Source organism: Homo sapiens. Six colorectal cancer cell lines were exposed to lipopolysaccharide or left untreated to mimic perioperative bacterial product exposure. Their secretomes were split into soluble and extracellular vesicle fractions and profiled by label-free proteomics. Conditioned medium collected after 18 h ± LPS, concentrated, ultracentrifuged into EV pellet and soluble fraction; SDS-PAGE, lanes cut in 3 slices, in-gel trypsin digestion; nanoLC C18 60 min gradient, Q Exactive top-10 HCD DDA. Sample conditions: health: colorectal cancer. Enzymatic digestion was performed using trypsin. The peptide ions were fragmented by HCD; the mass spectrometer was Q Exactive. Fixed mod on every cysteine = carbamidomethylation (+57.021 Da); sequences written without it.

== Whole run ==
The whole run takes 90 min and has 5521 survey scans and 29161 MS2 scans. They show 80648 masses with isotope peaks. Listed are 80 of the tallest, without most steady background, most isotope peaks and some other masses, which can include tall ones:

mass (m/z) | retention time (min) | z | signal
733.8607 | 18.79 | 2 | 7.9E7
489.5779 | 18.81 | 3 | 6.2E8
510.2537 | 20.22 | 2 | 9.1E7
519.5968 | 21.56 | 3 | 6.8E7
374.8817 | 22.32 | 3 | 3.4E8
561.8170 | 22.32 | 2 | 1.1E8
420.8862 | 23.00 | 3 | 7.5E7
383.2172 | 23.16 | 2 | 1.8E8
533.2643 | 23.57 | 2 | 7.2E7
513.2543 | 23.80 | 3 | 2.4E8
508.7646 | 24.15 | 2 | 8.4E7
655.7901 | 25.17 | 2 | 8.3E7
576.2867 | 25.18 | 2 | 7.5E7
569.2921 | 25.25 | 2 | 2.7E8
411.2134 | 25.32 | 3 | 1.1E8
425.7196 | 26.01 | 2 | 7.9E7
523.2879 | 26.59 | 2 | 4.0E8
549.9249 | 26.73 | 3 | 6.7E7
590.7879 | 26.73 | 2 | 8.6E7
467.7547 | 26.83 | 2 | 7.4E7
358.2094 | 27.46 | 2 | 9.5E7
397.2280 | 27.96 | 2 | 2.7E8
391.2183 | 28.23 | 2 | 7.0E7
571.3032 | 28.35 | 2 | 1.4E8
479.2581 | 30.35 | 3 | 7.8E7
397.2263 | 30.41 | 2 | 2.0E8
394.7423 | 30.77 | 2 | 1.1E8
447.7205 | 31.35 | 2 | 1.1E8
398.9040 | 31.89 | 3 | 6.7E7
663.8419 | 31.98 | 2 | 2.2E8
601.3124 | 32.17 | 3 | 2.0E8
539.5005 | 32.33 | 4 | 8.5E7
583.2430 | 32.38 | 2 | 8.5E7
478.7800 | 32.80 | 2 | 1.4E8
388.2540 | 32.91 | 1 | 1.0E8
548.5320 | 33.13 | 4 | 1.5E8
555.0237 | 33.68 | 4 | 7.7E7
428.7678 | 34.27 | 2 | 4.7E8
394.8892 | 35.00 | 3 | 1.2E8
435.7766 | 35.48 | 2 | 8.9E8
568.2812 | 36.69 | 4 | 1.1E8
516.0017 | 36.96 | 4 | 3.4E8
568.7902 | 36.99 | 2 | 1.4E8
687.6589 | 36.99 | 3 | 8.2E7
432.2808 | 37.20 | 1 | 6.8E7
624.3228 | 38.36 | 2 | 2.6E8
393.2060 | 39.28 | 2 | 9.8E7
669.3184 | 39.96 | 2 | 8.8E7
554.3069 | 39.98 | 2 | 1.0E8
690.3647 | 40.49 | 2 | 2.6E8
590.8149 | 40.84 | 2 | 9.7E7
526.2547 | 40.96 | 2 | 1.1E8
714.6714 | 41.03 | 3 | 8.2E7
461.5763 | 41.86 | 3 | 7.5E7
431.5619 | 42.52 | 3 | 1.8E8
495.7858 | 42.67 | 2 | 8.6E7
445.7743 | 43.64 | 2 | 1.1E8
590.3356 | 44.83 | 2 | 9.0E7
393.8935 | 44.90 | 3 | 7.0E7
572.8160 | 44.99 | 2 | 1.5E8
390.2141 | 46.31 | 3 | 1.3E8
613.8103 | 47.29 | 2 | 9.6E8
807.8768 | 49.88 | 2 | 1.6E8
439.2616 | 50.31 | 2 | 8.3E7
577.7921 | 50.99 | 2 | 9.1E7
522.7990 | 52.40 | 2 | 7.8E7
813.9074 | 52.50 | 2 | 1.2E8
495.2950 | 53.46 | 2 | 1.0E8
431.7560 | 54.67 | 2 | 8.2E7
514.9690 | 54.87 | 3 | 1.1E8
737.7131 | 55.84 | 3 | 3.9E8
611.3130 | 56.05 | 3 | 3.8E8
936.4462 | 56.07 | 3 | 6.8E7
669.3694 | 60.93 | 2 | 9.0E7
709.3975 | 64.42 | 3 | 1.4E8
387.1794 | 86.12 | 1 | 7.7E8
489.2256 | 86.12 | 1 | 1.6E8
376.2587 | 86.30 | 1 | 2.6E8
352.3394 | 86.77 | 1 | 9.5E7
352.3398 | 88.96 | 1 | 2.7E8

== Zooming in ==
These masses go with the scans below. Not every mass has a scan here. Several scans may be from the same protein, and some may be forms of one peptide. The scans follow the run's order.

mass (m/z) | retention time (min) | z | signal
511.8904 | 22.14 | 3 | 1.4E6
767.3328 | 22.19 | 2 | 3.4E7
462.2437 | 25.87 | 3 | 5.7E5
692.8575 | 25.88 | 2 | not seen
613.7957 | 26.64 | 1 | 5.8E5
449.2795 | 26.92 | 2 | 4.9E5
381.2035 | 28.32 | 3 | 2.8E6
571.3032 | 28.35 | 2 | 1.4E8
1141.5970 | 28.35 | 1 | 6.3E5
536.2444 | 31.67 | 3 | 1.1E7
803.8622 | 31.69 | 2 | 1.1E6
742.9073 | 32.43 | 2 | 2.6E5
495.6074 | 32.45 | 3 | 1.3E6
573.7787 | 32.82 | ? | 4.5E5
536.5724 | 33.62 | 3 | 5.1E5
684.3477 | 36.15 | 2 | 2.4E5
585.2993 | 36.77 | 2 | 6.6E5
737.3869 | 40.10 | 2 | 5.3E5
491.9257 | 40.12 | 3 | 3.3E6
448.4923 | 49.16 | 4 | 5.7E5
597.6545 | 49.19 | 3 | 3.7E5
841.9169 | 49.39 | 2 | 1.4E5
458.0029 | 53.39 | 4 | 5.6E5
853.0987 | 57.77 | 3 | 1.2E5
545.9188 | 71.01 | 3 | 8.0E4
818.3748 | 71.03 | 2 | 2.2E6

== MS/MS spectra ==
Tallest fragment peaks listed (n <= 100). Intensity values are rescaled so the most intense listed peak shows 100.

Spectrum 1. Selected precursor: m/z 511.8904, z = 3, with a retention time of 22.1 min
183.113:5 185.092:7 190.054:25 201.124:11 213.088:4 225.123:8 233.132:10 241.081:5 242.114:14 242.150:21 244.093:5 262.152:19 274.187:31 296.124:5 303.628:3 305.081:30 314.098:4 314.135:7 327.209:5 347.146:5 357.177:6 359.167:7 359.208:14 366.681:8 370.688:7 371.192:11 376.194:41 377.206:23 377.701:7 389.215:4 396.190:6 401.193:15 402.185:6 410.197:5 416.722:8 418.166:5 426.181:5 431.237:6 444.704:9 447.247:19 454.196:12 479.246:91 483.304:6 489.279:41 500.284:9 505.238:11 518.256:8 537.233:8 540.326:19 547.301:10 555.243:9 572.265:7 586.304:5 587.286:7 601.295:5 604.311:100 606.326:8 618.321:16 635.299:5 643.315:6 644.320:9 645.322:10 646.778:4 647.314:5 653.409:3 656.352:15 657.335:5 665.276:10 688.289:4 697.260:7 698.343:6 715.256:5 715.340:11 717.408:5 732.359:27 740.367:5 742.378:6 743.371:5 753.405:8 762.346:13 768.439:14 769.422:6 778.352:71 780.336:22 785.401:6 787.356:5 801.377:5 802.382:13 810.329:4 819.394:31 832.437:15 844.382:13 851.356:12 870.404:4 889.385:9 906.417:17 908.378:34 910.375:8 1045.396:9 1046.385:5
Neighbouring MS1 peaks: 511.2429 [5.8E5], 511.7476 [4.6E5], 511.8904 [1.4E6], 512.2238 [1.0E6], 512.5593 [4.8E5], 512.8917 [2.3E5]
Likeliest peptide: GPSPDTCSQDLNSR - 99%
Peaks accounted for:
242.114 → b3
262.152 → y2
296.124 → int. PDT-H2O
314.135 → int. PDT
357.177 → int. QDL
359.167 → y3-NH3
366.681 → y6++
376.194 → y3
401.193 → y7-H2O++
410.197 → y7++
454.196 → b5
489.279 → y4
537.233 → b6-H2O
555.243 → b6
586.304 → y5-H2O
587.286 → y5-NH3
604.311 → y5
646.778 → y11++
697.260 → b7-H2O
715.340 → y6-NH3
732.359 → y6
801.377 → y7-H2O
802.382 → y7-NH3
819.394 → y7
1045.396 → b10

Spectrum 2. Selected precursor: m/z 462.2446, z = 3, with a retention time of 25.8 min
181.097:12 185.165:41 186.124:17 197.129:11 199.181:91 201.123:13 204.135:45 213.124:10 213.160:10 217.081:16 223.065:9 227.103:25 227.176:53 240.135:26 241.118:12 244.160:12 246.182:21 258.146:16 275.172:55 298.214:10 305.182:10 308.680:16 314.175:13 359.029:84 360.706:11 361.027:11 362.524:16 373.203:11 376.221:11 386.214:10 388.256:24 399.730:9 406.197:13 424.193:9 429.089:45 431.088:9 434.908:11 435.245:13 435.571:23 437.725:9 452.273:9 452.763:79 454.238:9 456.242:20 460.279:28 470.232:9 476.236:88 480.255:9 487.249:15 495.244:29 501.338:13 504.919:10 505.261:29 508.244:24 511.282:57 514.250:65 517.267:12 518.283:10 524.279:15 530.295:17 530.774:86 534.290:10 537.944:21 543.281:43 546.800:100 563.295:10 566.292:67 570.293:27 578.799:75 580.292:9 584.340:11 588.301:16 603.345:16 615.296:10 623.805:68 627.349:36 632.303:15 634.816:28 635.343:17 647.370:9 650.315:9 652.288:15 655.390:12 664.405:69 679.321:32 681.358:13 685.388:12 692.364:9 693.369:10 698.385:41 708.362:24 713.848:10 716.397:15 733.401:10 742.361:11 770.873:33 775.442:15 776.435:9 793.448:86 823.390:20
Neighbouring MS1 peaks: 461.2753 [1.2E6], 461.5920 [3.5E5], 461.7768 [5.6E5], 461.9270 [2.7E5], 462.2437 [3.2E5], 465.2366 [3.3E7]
Likeliest peptide: QLKVTYM[Oxidation]EASAK - 90%
Peaks accounted for:
201.123 → y2-NH3
305.182 → y3
376.221 → y4
456.242 → precursor-H2O+++
487.249 → y5-H2O
505.261 → y5
508.244 → y9++
563.295 → y10-H2O++
588.301 → y6-CH4SO
652.288 → y6
716.397 → b6-NH3
Probably mixed in: KEYLIAGK/2 at m/z 461.28, with y2 204.135, b2 258.146, y3 275.172, y4 388.256, y5 501.338, b4 534.290, y6 664.405, y7 793.448

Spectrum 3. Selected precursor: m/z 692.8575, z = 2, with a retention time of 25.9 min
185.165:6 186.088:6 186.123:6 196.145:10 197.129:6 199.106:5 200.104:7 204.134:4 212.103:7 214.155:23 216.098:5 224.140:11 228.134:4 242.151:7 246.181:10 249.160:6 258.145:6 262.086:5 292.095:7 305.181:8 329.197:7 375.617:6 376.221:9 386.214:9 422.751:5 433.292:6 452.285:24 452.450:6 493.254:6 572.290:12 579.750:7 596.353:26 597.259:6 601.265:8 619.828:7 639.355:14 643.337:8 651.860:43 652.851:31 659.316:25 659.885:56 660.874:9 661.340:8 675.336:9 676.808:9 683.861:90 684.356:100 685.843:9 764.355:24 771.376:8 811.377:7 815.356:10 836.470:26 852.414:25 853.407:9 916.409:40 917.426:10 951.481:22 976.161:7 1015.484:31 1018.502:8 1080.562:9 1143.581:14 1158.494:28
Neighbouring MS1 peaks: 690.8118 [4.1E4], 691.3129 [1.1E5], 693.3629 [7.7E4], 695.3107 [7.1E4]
Likeliest peptide: QLKVTYM[Oxidation]EASAK - 98%
Peaks accounted for:
214.155 → a2
224.140 → b2-H2O
242.151 → b2
305.181 → y3
376.221 → y4
452.285 → b4-NH3
572.290 → y10++
619.828 → y11-H2O++
683.861 → precursor-H2O++
684.356 → precursor-NH3++
815.356 → y7
852.414 → y8-CH4SO
916.409 → y8
951.481 → y9-CH4SO
1015.484 → y9
1143.581 → y10

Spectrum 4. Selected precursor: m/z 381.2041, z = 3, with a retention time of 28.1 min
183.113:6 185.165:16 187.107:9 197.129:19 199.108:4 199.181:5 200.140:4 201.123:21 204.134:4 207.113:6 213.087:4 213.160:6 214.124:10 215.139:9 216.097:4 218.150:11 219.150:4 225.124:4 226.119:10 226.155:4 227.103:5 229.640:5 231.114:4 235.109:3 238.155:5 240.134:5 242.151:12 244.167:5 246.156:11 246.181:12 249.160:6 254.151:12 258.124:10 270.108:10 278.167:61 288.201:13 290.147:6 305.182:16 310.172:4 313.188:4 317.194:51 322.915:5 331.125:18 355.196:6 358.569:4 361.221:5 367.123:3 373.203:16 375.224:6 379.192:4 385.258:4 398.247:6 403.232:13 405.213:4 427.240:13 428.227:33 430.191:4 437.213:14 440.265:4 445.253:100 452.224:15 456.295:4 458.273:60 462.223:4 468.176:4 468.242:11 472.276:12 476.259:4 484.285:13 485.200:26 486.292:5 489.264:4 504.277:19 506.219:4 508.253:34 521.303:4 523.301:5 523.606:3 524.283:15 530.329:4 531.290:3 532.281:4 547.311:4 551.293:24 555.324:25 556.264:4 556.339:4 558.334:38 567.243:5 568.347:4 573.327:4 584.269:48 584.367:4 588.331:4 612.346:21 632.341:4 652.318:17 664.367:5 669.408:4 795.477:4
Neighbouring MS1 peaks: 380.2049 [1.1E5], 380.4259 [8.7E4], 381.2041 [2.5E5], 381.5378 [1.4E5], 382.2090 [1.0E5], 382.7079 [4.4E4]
Likeliest peptide: TNDPGVLQAAR - 99%
Peaks accounted for:
216.097 → b2
246.156 → y2
254.151 → int. PGV
270.108 → int. DPG
313.188 → int. LQA
317.194 → y3
331.125 → b3
427.240 → y4-H2O
428.227 → y4-NH3
445.253 → y4
468.176 → b5-NH3
485.200 → b5
558.334 → y5
567.243 → b6-NH3
584.269 → b6
Probably mixed in: FGPPVSR/2 at m/z 380.21, with y3 361.221, y4 458.273, y5 555.324, y6 612.346

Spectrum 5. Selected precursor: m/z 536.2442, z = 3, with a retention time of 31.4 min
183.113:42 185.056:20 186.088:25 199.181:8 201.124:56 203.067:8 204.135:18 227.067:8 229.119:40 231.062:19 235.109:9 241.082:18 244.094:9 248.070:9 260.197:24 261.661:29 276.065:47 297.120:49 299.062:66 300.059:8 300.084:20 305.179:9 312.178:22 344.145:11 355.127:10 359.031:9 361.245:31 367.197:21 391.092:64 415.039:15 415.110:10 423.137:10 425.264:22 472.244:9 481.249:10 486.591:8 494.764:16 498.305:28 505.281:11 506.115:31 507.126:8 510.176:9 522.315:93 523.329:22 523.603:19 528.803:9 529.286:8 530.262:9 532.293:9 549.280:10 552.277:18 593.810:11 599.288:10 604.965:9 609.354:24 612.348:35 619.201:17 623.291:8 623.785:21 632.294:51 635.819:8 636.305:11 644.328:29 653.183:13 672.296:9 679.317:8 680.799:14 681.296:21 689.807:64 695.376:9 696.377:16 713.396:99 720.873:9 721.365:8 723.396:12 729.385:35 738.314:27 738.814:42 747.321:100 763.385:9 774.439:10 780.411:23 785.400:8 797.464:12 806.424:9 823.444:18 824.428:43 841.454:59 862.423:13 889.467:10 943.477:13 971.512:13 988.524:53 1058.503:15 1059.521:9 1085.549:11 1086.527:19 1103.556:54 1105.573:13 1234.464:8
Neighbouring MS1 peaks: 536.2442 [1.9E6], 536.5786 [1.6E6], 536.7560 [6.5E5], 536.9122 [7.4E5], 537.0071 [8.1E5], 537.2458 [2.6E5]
Likeliest peptide: LDDCDFQTNHTLK - 99%
Peaks accounted for:
201.124 → a2
203.067 → int. DD-CO
229.119 → b2
231.062 → int. DD
248.070 → int. DC-CO
260.197 → y2
276.065 → int. DC
344.145 → b3
361.245 → y3
391.092 → int. DDC
423.137 → int. CDF
494.764 → y8++
498.305 → y4
552.277 → y9++
612.348 → y5
619.201 → b5
623.291 → y10-H2O++
623.785 → y10-NH3++
632.294 → y10++
680.799 → y11-H2O++
681.296 → y11-NH3++
689.807 → y11++
713.396 → y6
738.314 → y12-H2O++
738.814 → y12-NH3++
747.321 → y12++
823.444 → y7-H2O
824.428 → y7-NH3
841.454 → y7
988.524 → y8
1085.549 → y9-H2O
1086.527 → y9-NH3
1103.556 → y9

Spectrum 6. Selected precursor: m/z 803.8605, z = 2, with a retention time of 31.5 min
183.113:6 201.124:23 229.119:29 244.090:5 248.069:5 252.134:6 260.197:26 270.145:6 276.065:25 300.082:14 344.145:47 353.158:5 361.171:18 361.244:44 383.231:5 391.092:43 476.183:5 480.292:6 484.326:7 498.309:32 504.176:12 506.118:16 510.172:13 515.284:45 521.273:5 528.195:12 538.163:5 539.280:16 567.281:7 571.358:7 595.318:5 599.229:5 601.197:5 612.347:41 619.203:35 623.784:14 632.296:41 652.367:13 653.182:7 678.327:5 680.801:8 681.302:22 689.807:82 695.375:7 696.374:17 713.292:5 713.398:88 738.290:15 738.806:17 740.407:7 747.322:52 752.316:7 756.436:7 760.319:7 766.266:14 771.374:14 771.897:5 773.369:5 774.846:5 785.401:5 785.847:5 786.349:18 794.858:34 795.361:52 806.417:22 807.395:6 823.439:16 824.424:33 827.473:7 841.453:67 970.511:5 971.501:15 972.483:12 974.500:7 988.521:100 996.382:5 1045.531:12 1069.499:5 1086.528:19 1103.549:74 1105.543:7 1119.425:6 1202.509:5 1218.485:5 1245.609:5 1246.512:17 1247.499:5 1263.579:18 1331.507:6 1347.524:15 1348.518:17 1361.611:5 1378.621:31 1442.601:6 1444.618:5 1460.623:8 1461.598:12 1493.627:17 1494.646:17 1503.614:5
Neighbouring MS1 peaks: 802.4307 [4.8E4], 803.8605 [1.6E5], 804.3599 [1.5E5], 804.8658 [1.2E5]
Same neutral mass as scan 5, in a different charge state and at about the same time. Recurring here: scan 5's y5, y6, y7, y8, y9, y10++, y11++ and y12++.
Likeliest peptide: LDDCDFQTNHTLK - 99%
Peaks accounted for:
201.124 → a2
229.119 → b2
248.069 → int. DC-CO
260.197 → y2
276.065 → int. DC
344.145 → b3
353.158 → int. TNH
361.244 → y3
391.092 → int. DDC
476.183 → a4
480.292 → y4-H2O
498.309 → y4
504.176 → b4
506.118 → int. DDCD
538.163 → int. DCDF
595.318 → y5-NH3
601.197 → b5-H2O
612.347 → y5
619.203 → b5
623.784 → y10-NH3++
632.296 → y10++
680.801 → y11-H2O++
681.302 → y11-NH3++
689.807 → y11++
696.374 → y6-NH3
713.398 → y6
738.806 → y12-NH3++
747.322 → y12++
766.266 → b6
794.858 → precursor-H2O++
795.361 → precursor-H2O++ M+1
823.439 → y7-H2O
824.424 → y7-NH3
841.453 → y7
970.511 → y8-H2O
971.501 → y8-NH3
988.521 → y8
1086.528 → y9-NH3
1103.549 → y9
1263.579 → y10
1347.524 → b11
1348.518 → b11 M+1
1378.621 → y11
1442.601 → b12-H2O
1460.623 → b12
1493.627 → y12

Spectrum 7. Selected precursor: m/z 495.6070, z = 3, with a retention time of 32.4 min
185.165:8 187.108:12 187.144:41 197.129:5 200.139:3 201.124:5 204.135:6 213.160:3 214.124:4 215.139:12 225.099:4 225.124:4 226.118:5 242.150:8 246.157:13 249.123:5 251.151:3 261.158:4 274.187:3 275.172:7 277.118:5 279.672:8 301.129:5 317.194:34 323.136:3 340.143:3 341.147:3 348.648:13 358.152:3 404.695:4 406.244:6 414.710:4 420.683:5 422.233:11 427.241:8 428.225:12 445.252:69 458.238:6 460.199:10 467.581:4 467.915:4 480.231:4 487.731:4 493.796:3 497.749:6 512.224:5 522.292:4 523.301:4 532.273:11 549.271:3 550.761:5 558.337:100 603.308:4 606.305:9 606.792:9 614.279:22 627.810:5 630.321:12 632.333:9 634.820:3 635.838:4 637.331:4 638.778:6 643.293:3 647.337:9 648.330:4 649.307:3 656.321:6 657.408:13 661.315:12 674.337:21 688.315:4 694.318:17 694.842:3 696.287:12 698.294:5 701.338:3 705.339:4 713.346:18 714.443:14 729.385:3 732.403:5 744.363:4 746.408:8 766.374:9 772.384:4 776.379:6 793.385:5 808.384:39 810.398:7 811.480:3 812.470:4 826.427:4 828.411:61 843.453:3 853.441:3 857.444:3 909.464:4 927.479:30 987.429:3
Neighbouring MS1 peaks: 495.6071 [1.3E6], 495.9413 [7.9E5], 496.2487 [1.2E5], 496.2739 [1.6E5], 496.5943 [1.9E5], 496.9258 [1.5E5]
Relative to scan 4, the neutral mass is about 343.21 Da heavier. Recurring here: that scan's y2, y3, y4 and y5. Moved by the same mass: scan 4's b3 to 674.337 (b6 here), b5 to 828.411 (b8 here), b6 to 927.479 (b9 here).
Likeliest peptide: TIKTN[Deamidated]DPGVLQAAR - 98%
Peaks accounted for:
185.165 → int. VL-CO
187.144 → a2
197.129 → b2-H2O
213.160 → int. VL
215.139 → b2
242.150 → int. LQ
246.157 → y2
279.672 → y5++
317.194 → y3
406.244 → y8++
414.710 → b8++
427.241 → y4-H2O
428.225 → y4-NH3
445.252 → y4
558.337 → y5
635.838 → y12++
647.337 → b13-NH3++
656.321 → b6-H2O
657.408 → y6
674.337 → b6
810.398 → b8-H2O
811.480 → y8
828.411 → b8
909.464 → b9-H2O
927.479 → b9

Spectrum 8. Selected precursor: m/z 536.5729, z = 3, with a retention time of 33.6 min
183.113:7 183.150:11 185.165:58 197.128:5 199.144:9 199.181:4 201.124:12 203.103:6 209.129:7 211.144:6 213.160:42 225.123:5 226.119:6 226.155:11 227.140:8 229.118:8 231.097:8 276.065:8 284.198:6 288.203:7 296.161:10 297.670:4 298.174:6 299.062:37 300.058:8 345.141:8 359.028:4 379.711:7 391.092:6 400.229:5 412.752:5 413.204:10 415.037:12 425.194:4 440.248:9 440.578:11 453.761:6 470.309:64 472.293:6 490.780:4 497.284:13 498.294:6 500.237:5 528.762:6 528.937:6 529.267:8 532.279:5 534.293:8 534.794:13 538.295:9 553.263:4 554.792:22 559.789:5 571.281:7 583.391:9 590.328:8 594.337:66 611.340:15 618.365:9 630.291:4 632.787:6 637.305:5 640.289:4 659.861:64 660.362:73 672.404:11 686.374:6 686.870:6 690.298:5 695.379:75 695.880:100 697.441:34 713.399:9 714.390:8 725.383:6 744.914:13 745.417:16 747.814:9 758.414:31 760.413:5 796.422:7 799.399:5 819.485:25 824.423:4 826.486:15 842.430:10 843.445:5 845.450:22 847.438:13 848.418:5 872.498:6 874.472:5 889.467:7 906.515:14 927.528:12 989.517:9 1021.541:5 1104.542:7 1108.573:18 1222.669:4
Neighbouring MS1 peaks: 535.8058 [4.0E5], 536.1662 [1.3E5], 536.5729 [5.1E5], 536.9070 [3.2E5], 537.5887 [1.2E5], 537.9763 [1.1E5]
Compared with scan 5, this peptide measures about 0.99 Da heavier. The peaks in common include that scan's b2, y4 and y6. Shifted by that mass, divided by the ion's charge: that scan's y7 to 842.430, y8 to 989.517, y9 to 1104.542, y10++ to 632.787, y11++ to 690.298.
Likeliest peptide: LDDCDFQ[Deamidated]TNHTLK - 85%; alternatively LDDCDFQTN[Deamidated]HTLK - 15%
Fragments explained for the first candidate:
201.124 → a2
229.118 → b2
297.670 → y5-H2O++
413.204 → y7-NH3++
498.294 → y4
594.337 → y5-H2O
632.787 → y10++
690.298 → y11++
695.379 → y6-H2O
713.399 → y6
747.814 → y12++
824.423 → y7-H2O
842.430 → y7
989.517 → y8
1104.542 → y9

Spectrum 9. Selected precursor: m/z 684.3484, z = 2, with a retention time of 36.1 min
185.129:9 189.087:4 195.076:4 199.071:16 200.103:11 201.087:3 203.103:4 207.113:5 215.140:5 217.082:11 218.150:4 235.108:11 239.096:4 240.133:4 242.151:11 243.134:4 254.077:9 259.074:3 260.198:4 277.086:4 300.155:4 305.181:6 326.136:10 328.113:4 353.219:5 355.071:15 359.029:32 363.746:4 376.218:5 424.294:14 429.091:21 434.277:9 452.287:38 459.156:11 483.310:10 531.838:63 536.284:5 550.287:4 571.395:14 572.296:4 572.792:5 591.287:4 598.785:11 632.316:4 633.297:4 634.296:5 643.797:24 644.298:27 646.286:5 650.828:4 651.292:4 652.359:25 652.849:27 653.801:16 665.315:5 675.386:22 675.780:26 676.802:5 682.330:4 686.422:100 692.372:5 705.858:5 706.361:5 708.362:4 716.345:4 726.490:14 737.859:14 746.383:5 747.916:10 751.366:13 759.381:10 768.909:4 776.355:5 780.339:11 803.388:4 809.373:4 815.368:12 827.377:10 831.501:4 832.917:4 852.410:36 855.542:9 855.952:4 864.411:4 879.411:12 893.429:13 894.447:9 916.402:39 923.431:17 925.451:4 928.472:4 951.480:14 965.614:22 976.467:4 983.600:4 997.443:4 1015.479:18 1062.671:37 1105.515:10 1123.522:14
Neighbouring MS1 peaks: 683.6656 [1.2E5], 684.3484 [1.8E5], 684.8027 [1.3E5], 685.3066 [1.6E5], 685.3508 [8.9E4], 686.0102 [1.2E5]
Relative to scan 3, the neutral mass is about 17.02 Da lighter. Recurring here: that scan's y3, y4, y7, y8, y9 and y10++.
Likeliest peptide: [Gln->pyro-Glu]-QLKVTYM[Oxidation]EASAK - 90%
Peaks accounted for:
207.113 → b2-H2O
218.150 → y2
305.181 → y3
353.219 → b3
376.218 → y4
424.294 → a4
434.277 → b4-H2O
452.287 → b4
572.296 → y10++
634.296 → y6-H2O
751.366 → y7-CH4SO
815.368 → y7
852.410 → y8-CH4SO
916.402 → y8
951.480 → y9-CH4SO
1015.479 → y9

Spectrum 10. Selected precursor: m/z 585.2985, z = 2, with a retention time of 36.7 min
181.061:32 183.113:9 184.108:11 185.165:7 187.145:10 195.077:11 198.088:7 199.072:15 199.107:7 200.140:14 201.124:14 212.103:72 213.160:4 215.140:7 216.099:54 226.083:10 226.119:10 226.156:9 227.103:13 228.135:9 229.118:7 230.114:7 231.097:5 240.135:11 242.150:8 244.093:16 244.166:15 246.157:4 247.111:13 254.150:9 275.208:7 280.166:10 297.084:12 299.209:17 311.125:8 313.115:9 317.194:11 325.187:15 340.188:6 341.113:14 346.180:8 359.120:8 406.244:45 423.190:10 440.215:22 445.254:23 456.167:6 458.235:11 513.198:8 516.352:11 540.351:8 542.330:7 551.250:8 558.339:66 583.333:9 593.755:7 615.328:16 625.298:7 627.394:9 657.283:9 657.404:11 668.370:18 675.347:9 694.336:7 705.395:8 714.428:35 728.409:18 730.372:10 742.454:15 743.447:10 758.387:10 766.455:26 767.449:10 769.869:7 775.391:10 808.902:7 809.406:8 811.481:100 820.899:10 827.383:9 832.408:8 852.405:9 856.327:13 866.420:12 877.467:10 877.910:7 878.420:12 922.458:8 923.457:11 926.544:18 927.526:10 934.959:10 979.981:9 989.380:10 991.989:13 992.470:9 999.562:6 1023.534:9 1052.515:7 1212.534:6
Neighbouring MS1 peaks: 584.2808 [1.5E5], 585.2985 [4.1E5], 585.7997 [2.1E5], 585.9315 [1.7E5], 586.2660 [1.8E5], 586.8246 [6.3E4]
Likeliest peptide: [Formyl]-TNDPGVLQAAR - 45%; alternatively T[Formyl]NDPGVLQAAR - 40%
Fragments explained for the first candidate:
216.099 → a2
226.083 → b2-H2O
244.093 → b2
246.157 → y2
254.150 → int. PGV
317.194 → y3
341.113 → b3-H2O
359.120 → b3
406.244 → y8++
445.254 → y4
513.198 → b5
558.339 → y5
657.404 → y6
714.428 → y7
811.481 → y8
1023.534 → y10-NH3

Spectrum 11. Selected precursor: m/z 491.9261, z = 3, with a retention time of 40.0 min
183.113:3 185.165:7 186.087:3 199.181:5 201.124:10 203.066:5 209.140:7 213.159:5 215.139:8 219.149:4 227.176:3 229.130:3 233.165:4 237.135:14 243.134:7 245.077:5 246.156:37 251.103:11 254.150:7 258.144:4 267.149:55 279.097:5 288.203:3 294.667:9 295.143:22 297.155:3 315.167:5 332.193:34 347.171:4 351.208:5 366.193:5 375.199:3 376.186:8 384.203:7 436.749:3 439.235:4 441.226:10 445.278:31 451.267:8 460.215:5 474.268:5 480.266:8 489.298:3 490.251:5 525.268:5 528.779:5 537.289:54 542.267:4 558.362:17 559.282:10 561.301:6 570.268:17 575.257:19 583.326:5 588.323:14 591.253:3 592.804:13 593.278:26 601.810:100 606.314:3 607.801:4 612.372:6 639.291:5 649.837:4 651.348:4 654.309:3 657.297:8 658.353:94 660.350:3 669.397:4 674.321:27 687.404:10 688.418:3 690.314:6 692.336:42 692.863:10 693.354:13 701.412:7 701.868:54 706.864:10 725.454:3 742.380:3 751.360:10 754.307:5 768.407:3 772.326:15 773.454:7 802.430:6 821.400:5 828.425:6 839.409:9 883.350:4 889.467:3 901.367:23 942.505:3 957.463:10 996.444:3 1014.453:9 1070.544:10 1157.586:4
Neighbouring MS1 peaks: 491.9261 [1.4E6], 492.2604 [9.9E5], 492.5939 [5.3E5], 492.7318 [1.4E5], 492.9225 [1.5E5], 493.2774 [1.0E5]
Likeliest peptide: ASLENSLREVEAR - 99%
Peaks accounted for:
229.130 → y2-NH3
246.156 → y2
254.150 → b3-H2O
297.155 → int. NSL-H2O
315.167 → int. NSL
375.199 → y3
436.749 → y7++
439.235 → y11+++
474.268 → y4
480.266 → y8++
528.779 → y9-NH3++
537.289 → y9++
592.804 → y10-H2O++
601.810 → y10++
649.837 → y11-NH3++
658.353 → y11++
692.863 → y12-H2O++
693.354 → y12-NH3++
701.868 → y12++
742.380 → y6-NH3
942.505 → y8-NH3
Probably mixed in: VGDKVLLPEYGGTK/3 at m/z 492.61, with y5 525.268, b6 612.372, y6 654.309, b7 725.454, y7 751.360

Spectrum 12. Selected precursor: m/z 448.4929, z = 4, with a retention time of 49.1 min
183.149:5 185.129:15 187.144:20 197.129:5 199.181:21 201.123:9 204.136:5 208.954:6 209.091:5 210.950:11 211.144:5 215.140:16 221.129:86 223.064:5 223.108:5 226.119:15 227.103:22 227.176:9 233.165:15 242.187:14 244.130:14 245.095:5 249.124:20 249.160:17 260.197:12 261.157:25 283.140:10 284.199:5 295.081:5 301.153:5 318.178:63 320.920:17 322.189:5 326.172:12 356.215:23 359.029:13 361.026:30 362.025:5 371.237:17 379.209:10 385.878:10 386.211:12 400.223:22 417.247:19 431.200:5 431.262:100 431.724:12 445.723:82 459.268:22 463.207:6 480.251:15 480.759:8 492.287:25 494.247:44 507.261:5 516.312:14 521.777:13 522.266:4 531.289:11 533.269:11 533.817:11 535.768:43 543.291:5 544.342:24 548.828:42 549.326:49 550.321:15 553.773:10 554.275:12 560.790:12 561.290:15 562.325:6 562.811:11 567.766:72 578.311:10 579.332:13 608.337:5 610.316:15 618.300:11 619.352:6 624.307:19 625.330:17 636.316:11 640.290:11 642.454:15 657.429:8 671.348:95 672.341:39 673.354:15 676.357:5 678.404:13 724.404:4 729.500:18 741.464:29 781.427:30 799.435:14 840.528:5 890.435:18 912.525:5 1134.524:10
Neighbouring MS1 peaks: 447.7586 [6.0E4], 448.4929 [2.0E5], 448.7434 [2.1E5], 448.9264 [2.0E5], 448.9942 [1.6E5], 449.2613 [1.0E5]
Likeliest peptide: VKDRDEFPM[Oxidation]ILIGNK - 99%
Peaks accounted for:
211.144 → b2-NH3
244.130 → y2-NH3
261.157 → y2
284.199 → int. LIG
301.153 → y3-NH3
318.178 → y3
326.172 → b3-NH3
431.262 → y4
445.723 → b7++
494.247 → b8++
544.342 → y5
567.766 → b9++
624.307 → b10++
657.429 → y6
672.341 → b11-NH3++
890.435 → b7
1134.524 → b9

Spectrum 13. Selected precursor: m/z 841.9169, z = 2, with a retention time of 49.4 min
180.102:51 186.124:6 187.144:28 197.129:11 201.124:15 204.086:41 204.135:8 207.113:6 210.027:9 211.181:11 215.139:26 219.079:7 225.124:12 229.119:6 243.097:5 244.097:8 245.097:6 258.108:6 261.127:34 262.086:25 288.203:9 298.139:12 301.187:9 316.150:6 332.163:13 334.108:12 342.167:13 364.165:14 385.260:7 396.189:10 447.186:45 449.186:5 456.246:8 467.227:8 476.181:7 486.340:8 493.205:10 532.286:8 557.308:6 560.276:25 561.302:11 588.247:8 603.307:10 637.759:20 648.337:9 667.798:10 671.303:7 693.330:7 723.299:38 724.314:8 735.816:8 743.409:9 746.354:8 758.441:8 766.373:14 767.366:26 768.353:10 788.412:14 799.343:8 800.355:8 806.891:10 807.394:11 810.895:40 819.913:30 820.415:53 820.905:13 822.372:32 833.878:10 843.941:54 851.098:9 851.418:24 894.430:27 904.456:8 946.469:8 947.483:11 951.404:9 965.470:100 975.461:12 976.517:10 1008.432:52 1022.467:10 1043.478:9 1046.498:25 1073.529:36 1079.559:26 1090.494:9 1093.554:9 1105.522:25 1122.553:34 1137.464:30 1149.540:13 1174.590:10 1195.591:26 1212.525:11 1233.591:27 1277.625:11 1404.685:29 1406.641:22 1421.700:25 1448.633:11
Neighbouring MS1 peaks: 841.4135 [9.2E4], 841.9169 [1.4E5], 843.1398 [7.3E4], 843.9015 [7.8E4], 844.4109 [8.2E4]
Likeliest peptide: IM[Oxidation]ADIRAQ[Deamidated]YDELAR at M+1 - 75%; alternatively IM[Oxidation]ADIRAQYDELAR at M+2 - 15%
Fragments explained for the first candidate:
197.129 → b2-CH4SO
261.127 → b2
332.163 → b3
447.186 → b4
560.276 → b5
603.307 → y5
766.373 → y6
1105.522 → y9-NH3
1122.553 → y9
1404.685 → y12-NH3
1421.700 → y12

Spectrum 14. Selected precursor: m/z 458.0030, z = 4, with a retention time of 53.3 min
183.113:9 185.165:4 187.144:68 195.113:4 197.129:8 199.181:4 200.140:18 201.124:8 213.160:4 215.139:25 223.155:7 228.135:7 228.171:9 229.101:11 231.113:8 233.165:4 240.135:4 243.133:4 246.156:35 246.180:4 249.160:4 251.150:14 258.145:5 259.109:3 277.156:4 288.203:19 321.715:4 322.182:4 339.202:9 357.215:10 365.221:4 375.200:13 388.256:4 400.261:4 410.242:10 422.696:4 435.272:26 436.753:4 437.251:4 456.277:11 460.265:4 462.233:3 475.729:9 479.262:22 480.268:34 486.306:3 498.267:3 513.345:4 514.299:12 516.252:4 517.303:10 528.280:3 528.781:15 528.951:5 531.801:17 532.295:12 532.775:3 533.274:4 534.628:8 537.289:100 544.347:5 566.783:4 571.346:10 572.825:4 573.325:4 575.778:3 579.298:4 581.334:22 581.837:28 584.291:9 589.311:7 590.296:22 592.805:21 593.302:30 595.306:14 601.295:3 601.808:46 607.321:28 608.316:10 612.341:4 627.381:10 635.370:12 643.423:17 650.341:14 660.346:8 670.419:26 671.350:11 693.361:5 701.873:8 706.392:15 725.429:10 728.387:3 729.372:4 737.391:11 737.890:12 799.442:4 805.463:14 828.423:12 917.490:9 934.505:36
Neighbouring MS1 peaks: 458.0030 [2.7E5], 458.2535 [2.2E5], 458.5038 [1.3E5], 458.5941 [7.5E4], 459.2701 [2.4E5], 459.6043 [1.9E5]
Relative to scan 11, this peptide measures about 355.23 Da heavier. Shared peaks include that scan's y2, y3, y7++, y8++, y9++, y10++ and y12++.
Likeliest peptide: NLKASLENSLREVEAR - 99%
Peaks accounted for:
200.140 → a2
228.135 → b2
246.156 → y2
339.202 → b3-NH3
375.200 → y3
410.242 → b4-NH3
436.753 → y7++
479.262 → b9++
480.268 → y8++
486.306 → a5
514.299 → b5
528.280 → y9-H2O++
528.781 → y9-NH3++
534.628 → y14+++
537.289 → y9++
592.805 → y10-H2O++
593.302 → y10-NH3++
601.808 → y10++
627.381 → b6
693.361 → y12-NH3++
701.873 → y12++
728.387 → y13-H2O++
737.391 → y13++
737.890 → y13++ M+1

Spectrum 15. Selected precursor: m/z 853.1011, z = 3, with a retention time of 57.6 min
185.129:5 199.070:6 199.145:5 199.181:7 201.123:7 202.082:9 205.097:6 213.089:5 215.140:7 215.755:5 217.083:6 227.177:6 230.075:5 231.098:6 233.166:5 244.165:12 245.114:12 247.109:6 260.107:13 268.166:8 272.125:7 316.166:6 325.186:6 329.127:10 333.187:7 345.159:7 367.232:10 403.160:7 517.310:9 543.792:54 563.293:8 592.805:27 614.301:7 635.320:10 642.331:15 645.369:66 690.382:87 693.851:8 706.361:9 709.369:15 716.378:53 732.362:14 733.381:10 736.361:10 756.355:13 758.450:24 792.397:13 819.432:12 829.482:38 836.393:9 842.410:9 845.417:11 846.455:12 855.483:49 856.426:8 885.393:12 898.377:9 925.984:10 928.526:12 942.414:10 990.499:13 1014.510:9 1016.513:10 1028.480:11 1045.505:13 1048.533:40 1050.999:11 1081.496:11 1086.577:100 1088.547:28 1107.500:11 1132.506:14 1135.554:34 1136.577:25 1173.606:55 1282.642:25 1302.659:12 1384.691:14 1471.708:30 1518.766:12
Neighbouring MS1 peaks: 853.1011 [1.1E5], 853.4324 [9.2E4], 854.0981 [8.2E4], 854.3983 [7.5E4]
Likeliest peptide: VCLKPGLSEEAAESPCALGAALSAR - 90%
Peaks accounted for:
260.107 → b2
268.166 → int. PGL
272.125 → int. EAA
316.166 → y3-NH3
329.127 → int. PCA
333.187 → y3
345.159 → int. CAL
517.310 → y5
543.792 → y11++
592.805 → b11++
645.369 → y7
736.361 → b14++
758.450 → y8
829.482 → y9
855.483 → b8
1086.577 → y11
1173.606 → y12
1302.659 → y13
1384.691 → b13
1471.708 → b14

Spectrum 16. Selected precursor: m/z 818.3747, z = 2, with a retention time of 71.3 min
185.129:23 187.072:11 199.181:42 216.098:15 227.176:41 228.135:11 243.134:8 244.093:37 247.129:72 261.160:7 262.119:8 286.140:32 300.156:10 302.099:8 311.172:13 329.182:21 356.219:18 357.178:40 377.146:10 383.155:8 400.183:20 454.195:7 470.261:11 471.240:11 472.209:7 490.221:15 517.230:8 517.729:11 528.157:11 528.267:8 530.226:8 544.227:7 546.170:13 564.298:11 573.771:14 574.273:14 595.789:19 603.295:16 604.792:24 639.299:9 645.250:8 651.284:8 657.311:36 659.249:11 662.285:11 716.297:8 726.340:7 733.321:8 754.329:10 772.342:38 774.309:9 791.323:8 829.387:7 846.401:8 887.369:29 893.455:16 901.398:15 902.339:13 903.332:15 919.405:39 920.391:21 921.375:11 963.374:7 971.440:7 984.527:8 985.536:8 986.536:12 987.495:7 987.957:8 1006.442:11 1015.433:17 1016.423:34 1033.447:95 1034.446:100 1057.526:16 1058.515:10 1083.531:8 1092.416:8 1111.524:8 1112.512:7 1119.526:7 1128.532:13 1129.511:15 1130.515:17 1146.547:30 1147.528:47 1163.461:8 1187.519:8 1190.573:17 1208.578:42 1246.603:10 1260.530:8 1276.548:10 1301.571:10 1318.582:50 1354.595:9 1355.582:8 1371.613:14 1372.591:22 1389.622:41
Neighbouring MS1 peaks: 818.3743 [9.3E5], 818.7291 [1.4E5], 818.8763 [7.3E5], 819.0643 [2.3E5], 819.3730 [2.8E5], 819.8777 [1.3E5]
Likeliest peptide: LLEDGEDFNLGDALD - 99%
Peaks accounted for:
185.129 → int. AL
187.072 → int. GE
199.181 → a2
227.176 → b2
228.135 → int. NL
243.134 → int. LE
244.093 → int. GDA
247.129 → y2
262.119 → int. FN
286.140 → int. LGD
300.156 → y3-H2O
302.099 → int. EDG
356.219 → b3
357.178 → int. LGDA
377.146 → int. DFN
400.183 → int. NLGD
472.209 → y5-H2O
528.267 → b5
603.295 → y6
639.299 → b6-H2O
657.311 → b6
754.329 → b7-H2O
772.342 → b7
846.401 → y8-H2O
901.398 → b8-H2O
919.405 → b8
1015.433 → b9-H2O
1016.423 → b9-NH3
1033.447 → b9
1034.446 → b9 M+1
1128.532 → b10-H2O
1129.511 → b10-NH3
1130.515 → b10-NH3 M+1
1318.582 → b12
1371.613 → b13-H2O
1372.591 → b13-NH3
1389.622 → b13

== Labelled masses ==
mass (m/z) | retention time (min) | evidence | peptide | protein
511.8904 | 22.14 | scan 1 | GPSPDTCSQDLNSR | CST7
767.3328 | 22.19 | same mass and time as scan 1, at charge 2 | GPSPDTCSQDLNSR | CST7
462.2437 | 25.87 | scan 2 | QLKVTYM[Oxidation]EASAK | RRAS2
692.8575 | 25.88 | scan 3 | QLKVTYM[Oxidation]EASAK | RRAS2
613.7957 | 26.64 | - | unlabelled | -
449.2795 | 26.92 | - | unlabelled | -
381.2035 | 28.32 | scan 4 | TNDPGVLQAAR | CST7
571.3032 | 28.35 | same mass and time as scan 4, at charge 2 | TNDPGVLQAAR | CST7
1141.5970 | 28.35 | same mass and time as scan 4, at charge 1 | TNDPGVLQAAR | CST7
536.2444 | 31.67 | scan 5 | LDDCDFQTNHTLK | CST7
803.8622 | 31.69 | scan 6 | LDDCDFQTNHTLK | CST7
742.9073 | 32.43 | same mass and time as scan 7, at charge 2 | TIKTN[Deamidated]DPGVLQAAR | CST7
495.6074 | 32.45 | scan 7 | TIKTN[Deamidated]DPGVLQAAR | CST7
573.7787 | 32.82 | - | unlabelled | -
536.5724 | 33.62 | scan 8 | LDDCDFQ[Deamidated]TNHTLK (site uncertain) | CST7
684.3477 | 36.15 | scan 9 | [Gln->pyro-Glu]-QLKVTYM[Oxidation]EASAK | RRAS2
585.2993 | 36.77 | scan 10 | [Formyl]-TNDPGVLQAAR (site uncertain) | CST7
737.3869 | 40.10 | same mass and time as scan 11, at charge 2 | ASLENSLREVEAR | KRT18 (or a close relative)
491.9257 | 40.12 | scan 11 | ASLENSLREVEAR | KRT18 (or a close relative)
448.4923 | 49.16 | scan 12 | VKDRDEFPM[Oxidation]ILIGNK | RRAS2
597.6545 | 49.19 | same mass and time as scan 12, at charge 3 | VKDRDEFPM[Oxidation]ILIGNK | RRAS2
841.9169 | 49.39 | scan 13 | IM[Oxidation]ADIRAQ[Deamidated]YDELAR at M+1 (uncertain) | KRT18 (or a close relative)
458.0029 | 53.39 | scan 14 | NLKASLENSLREVEAR | KRT18 (or a close relative)
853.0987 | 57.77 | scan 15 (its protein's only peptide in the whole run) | VCLKPGLSEEAAESPCALGAALSAR | DLL3 (rests on one peptide)
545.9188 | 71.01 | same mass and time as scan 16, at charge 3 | LLEDGEDFNLGDALD | KRT18 (or a close relative)
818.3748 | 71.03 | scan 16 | LLEDGEDFNLGDALD | KRT18 (or a close relative)

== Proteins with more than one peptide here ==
- Scans 1, 4, 5, 6, 7, 8 and 10: 4 peptides of Cystatin-F (CST7, O76096). These scans cover residues 20-33, 41-54 and 107-119 of its 145 residues.
- Scans 2, 3, 9 and 12: 2 peptides of Ras-related protein R-Ras2 (RRAS2, P62070). These scans cover residues 114-128 and 148-159 of its 204 residues.
- Scans 11, 13, 14 and 16: 4 peptides of Keratin, type I cytoskeletal 18 (KRT18, P05783). These scans cover residues 248-261, 315-330 and 383-397 of its 430 residues.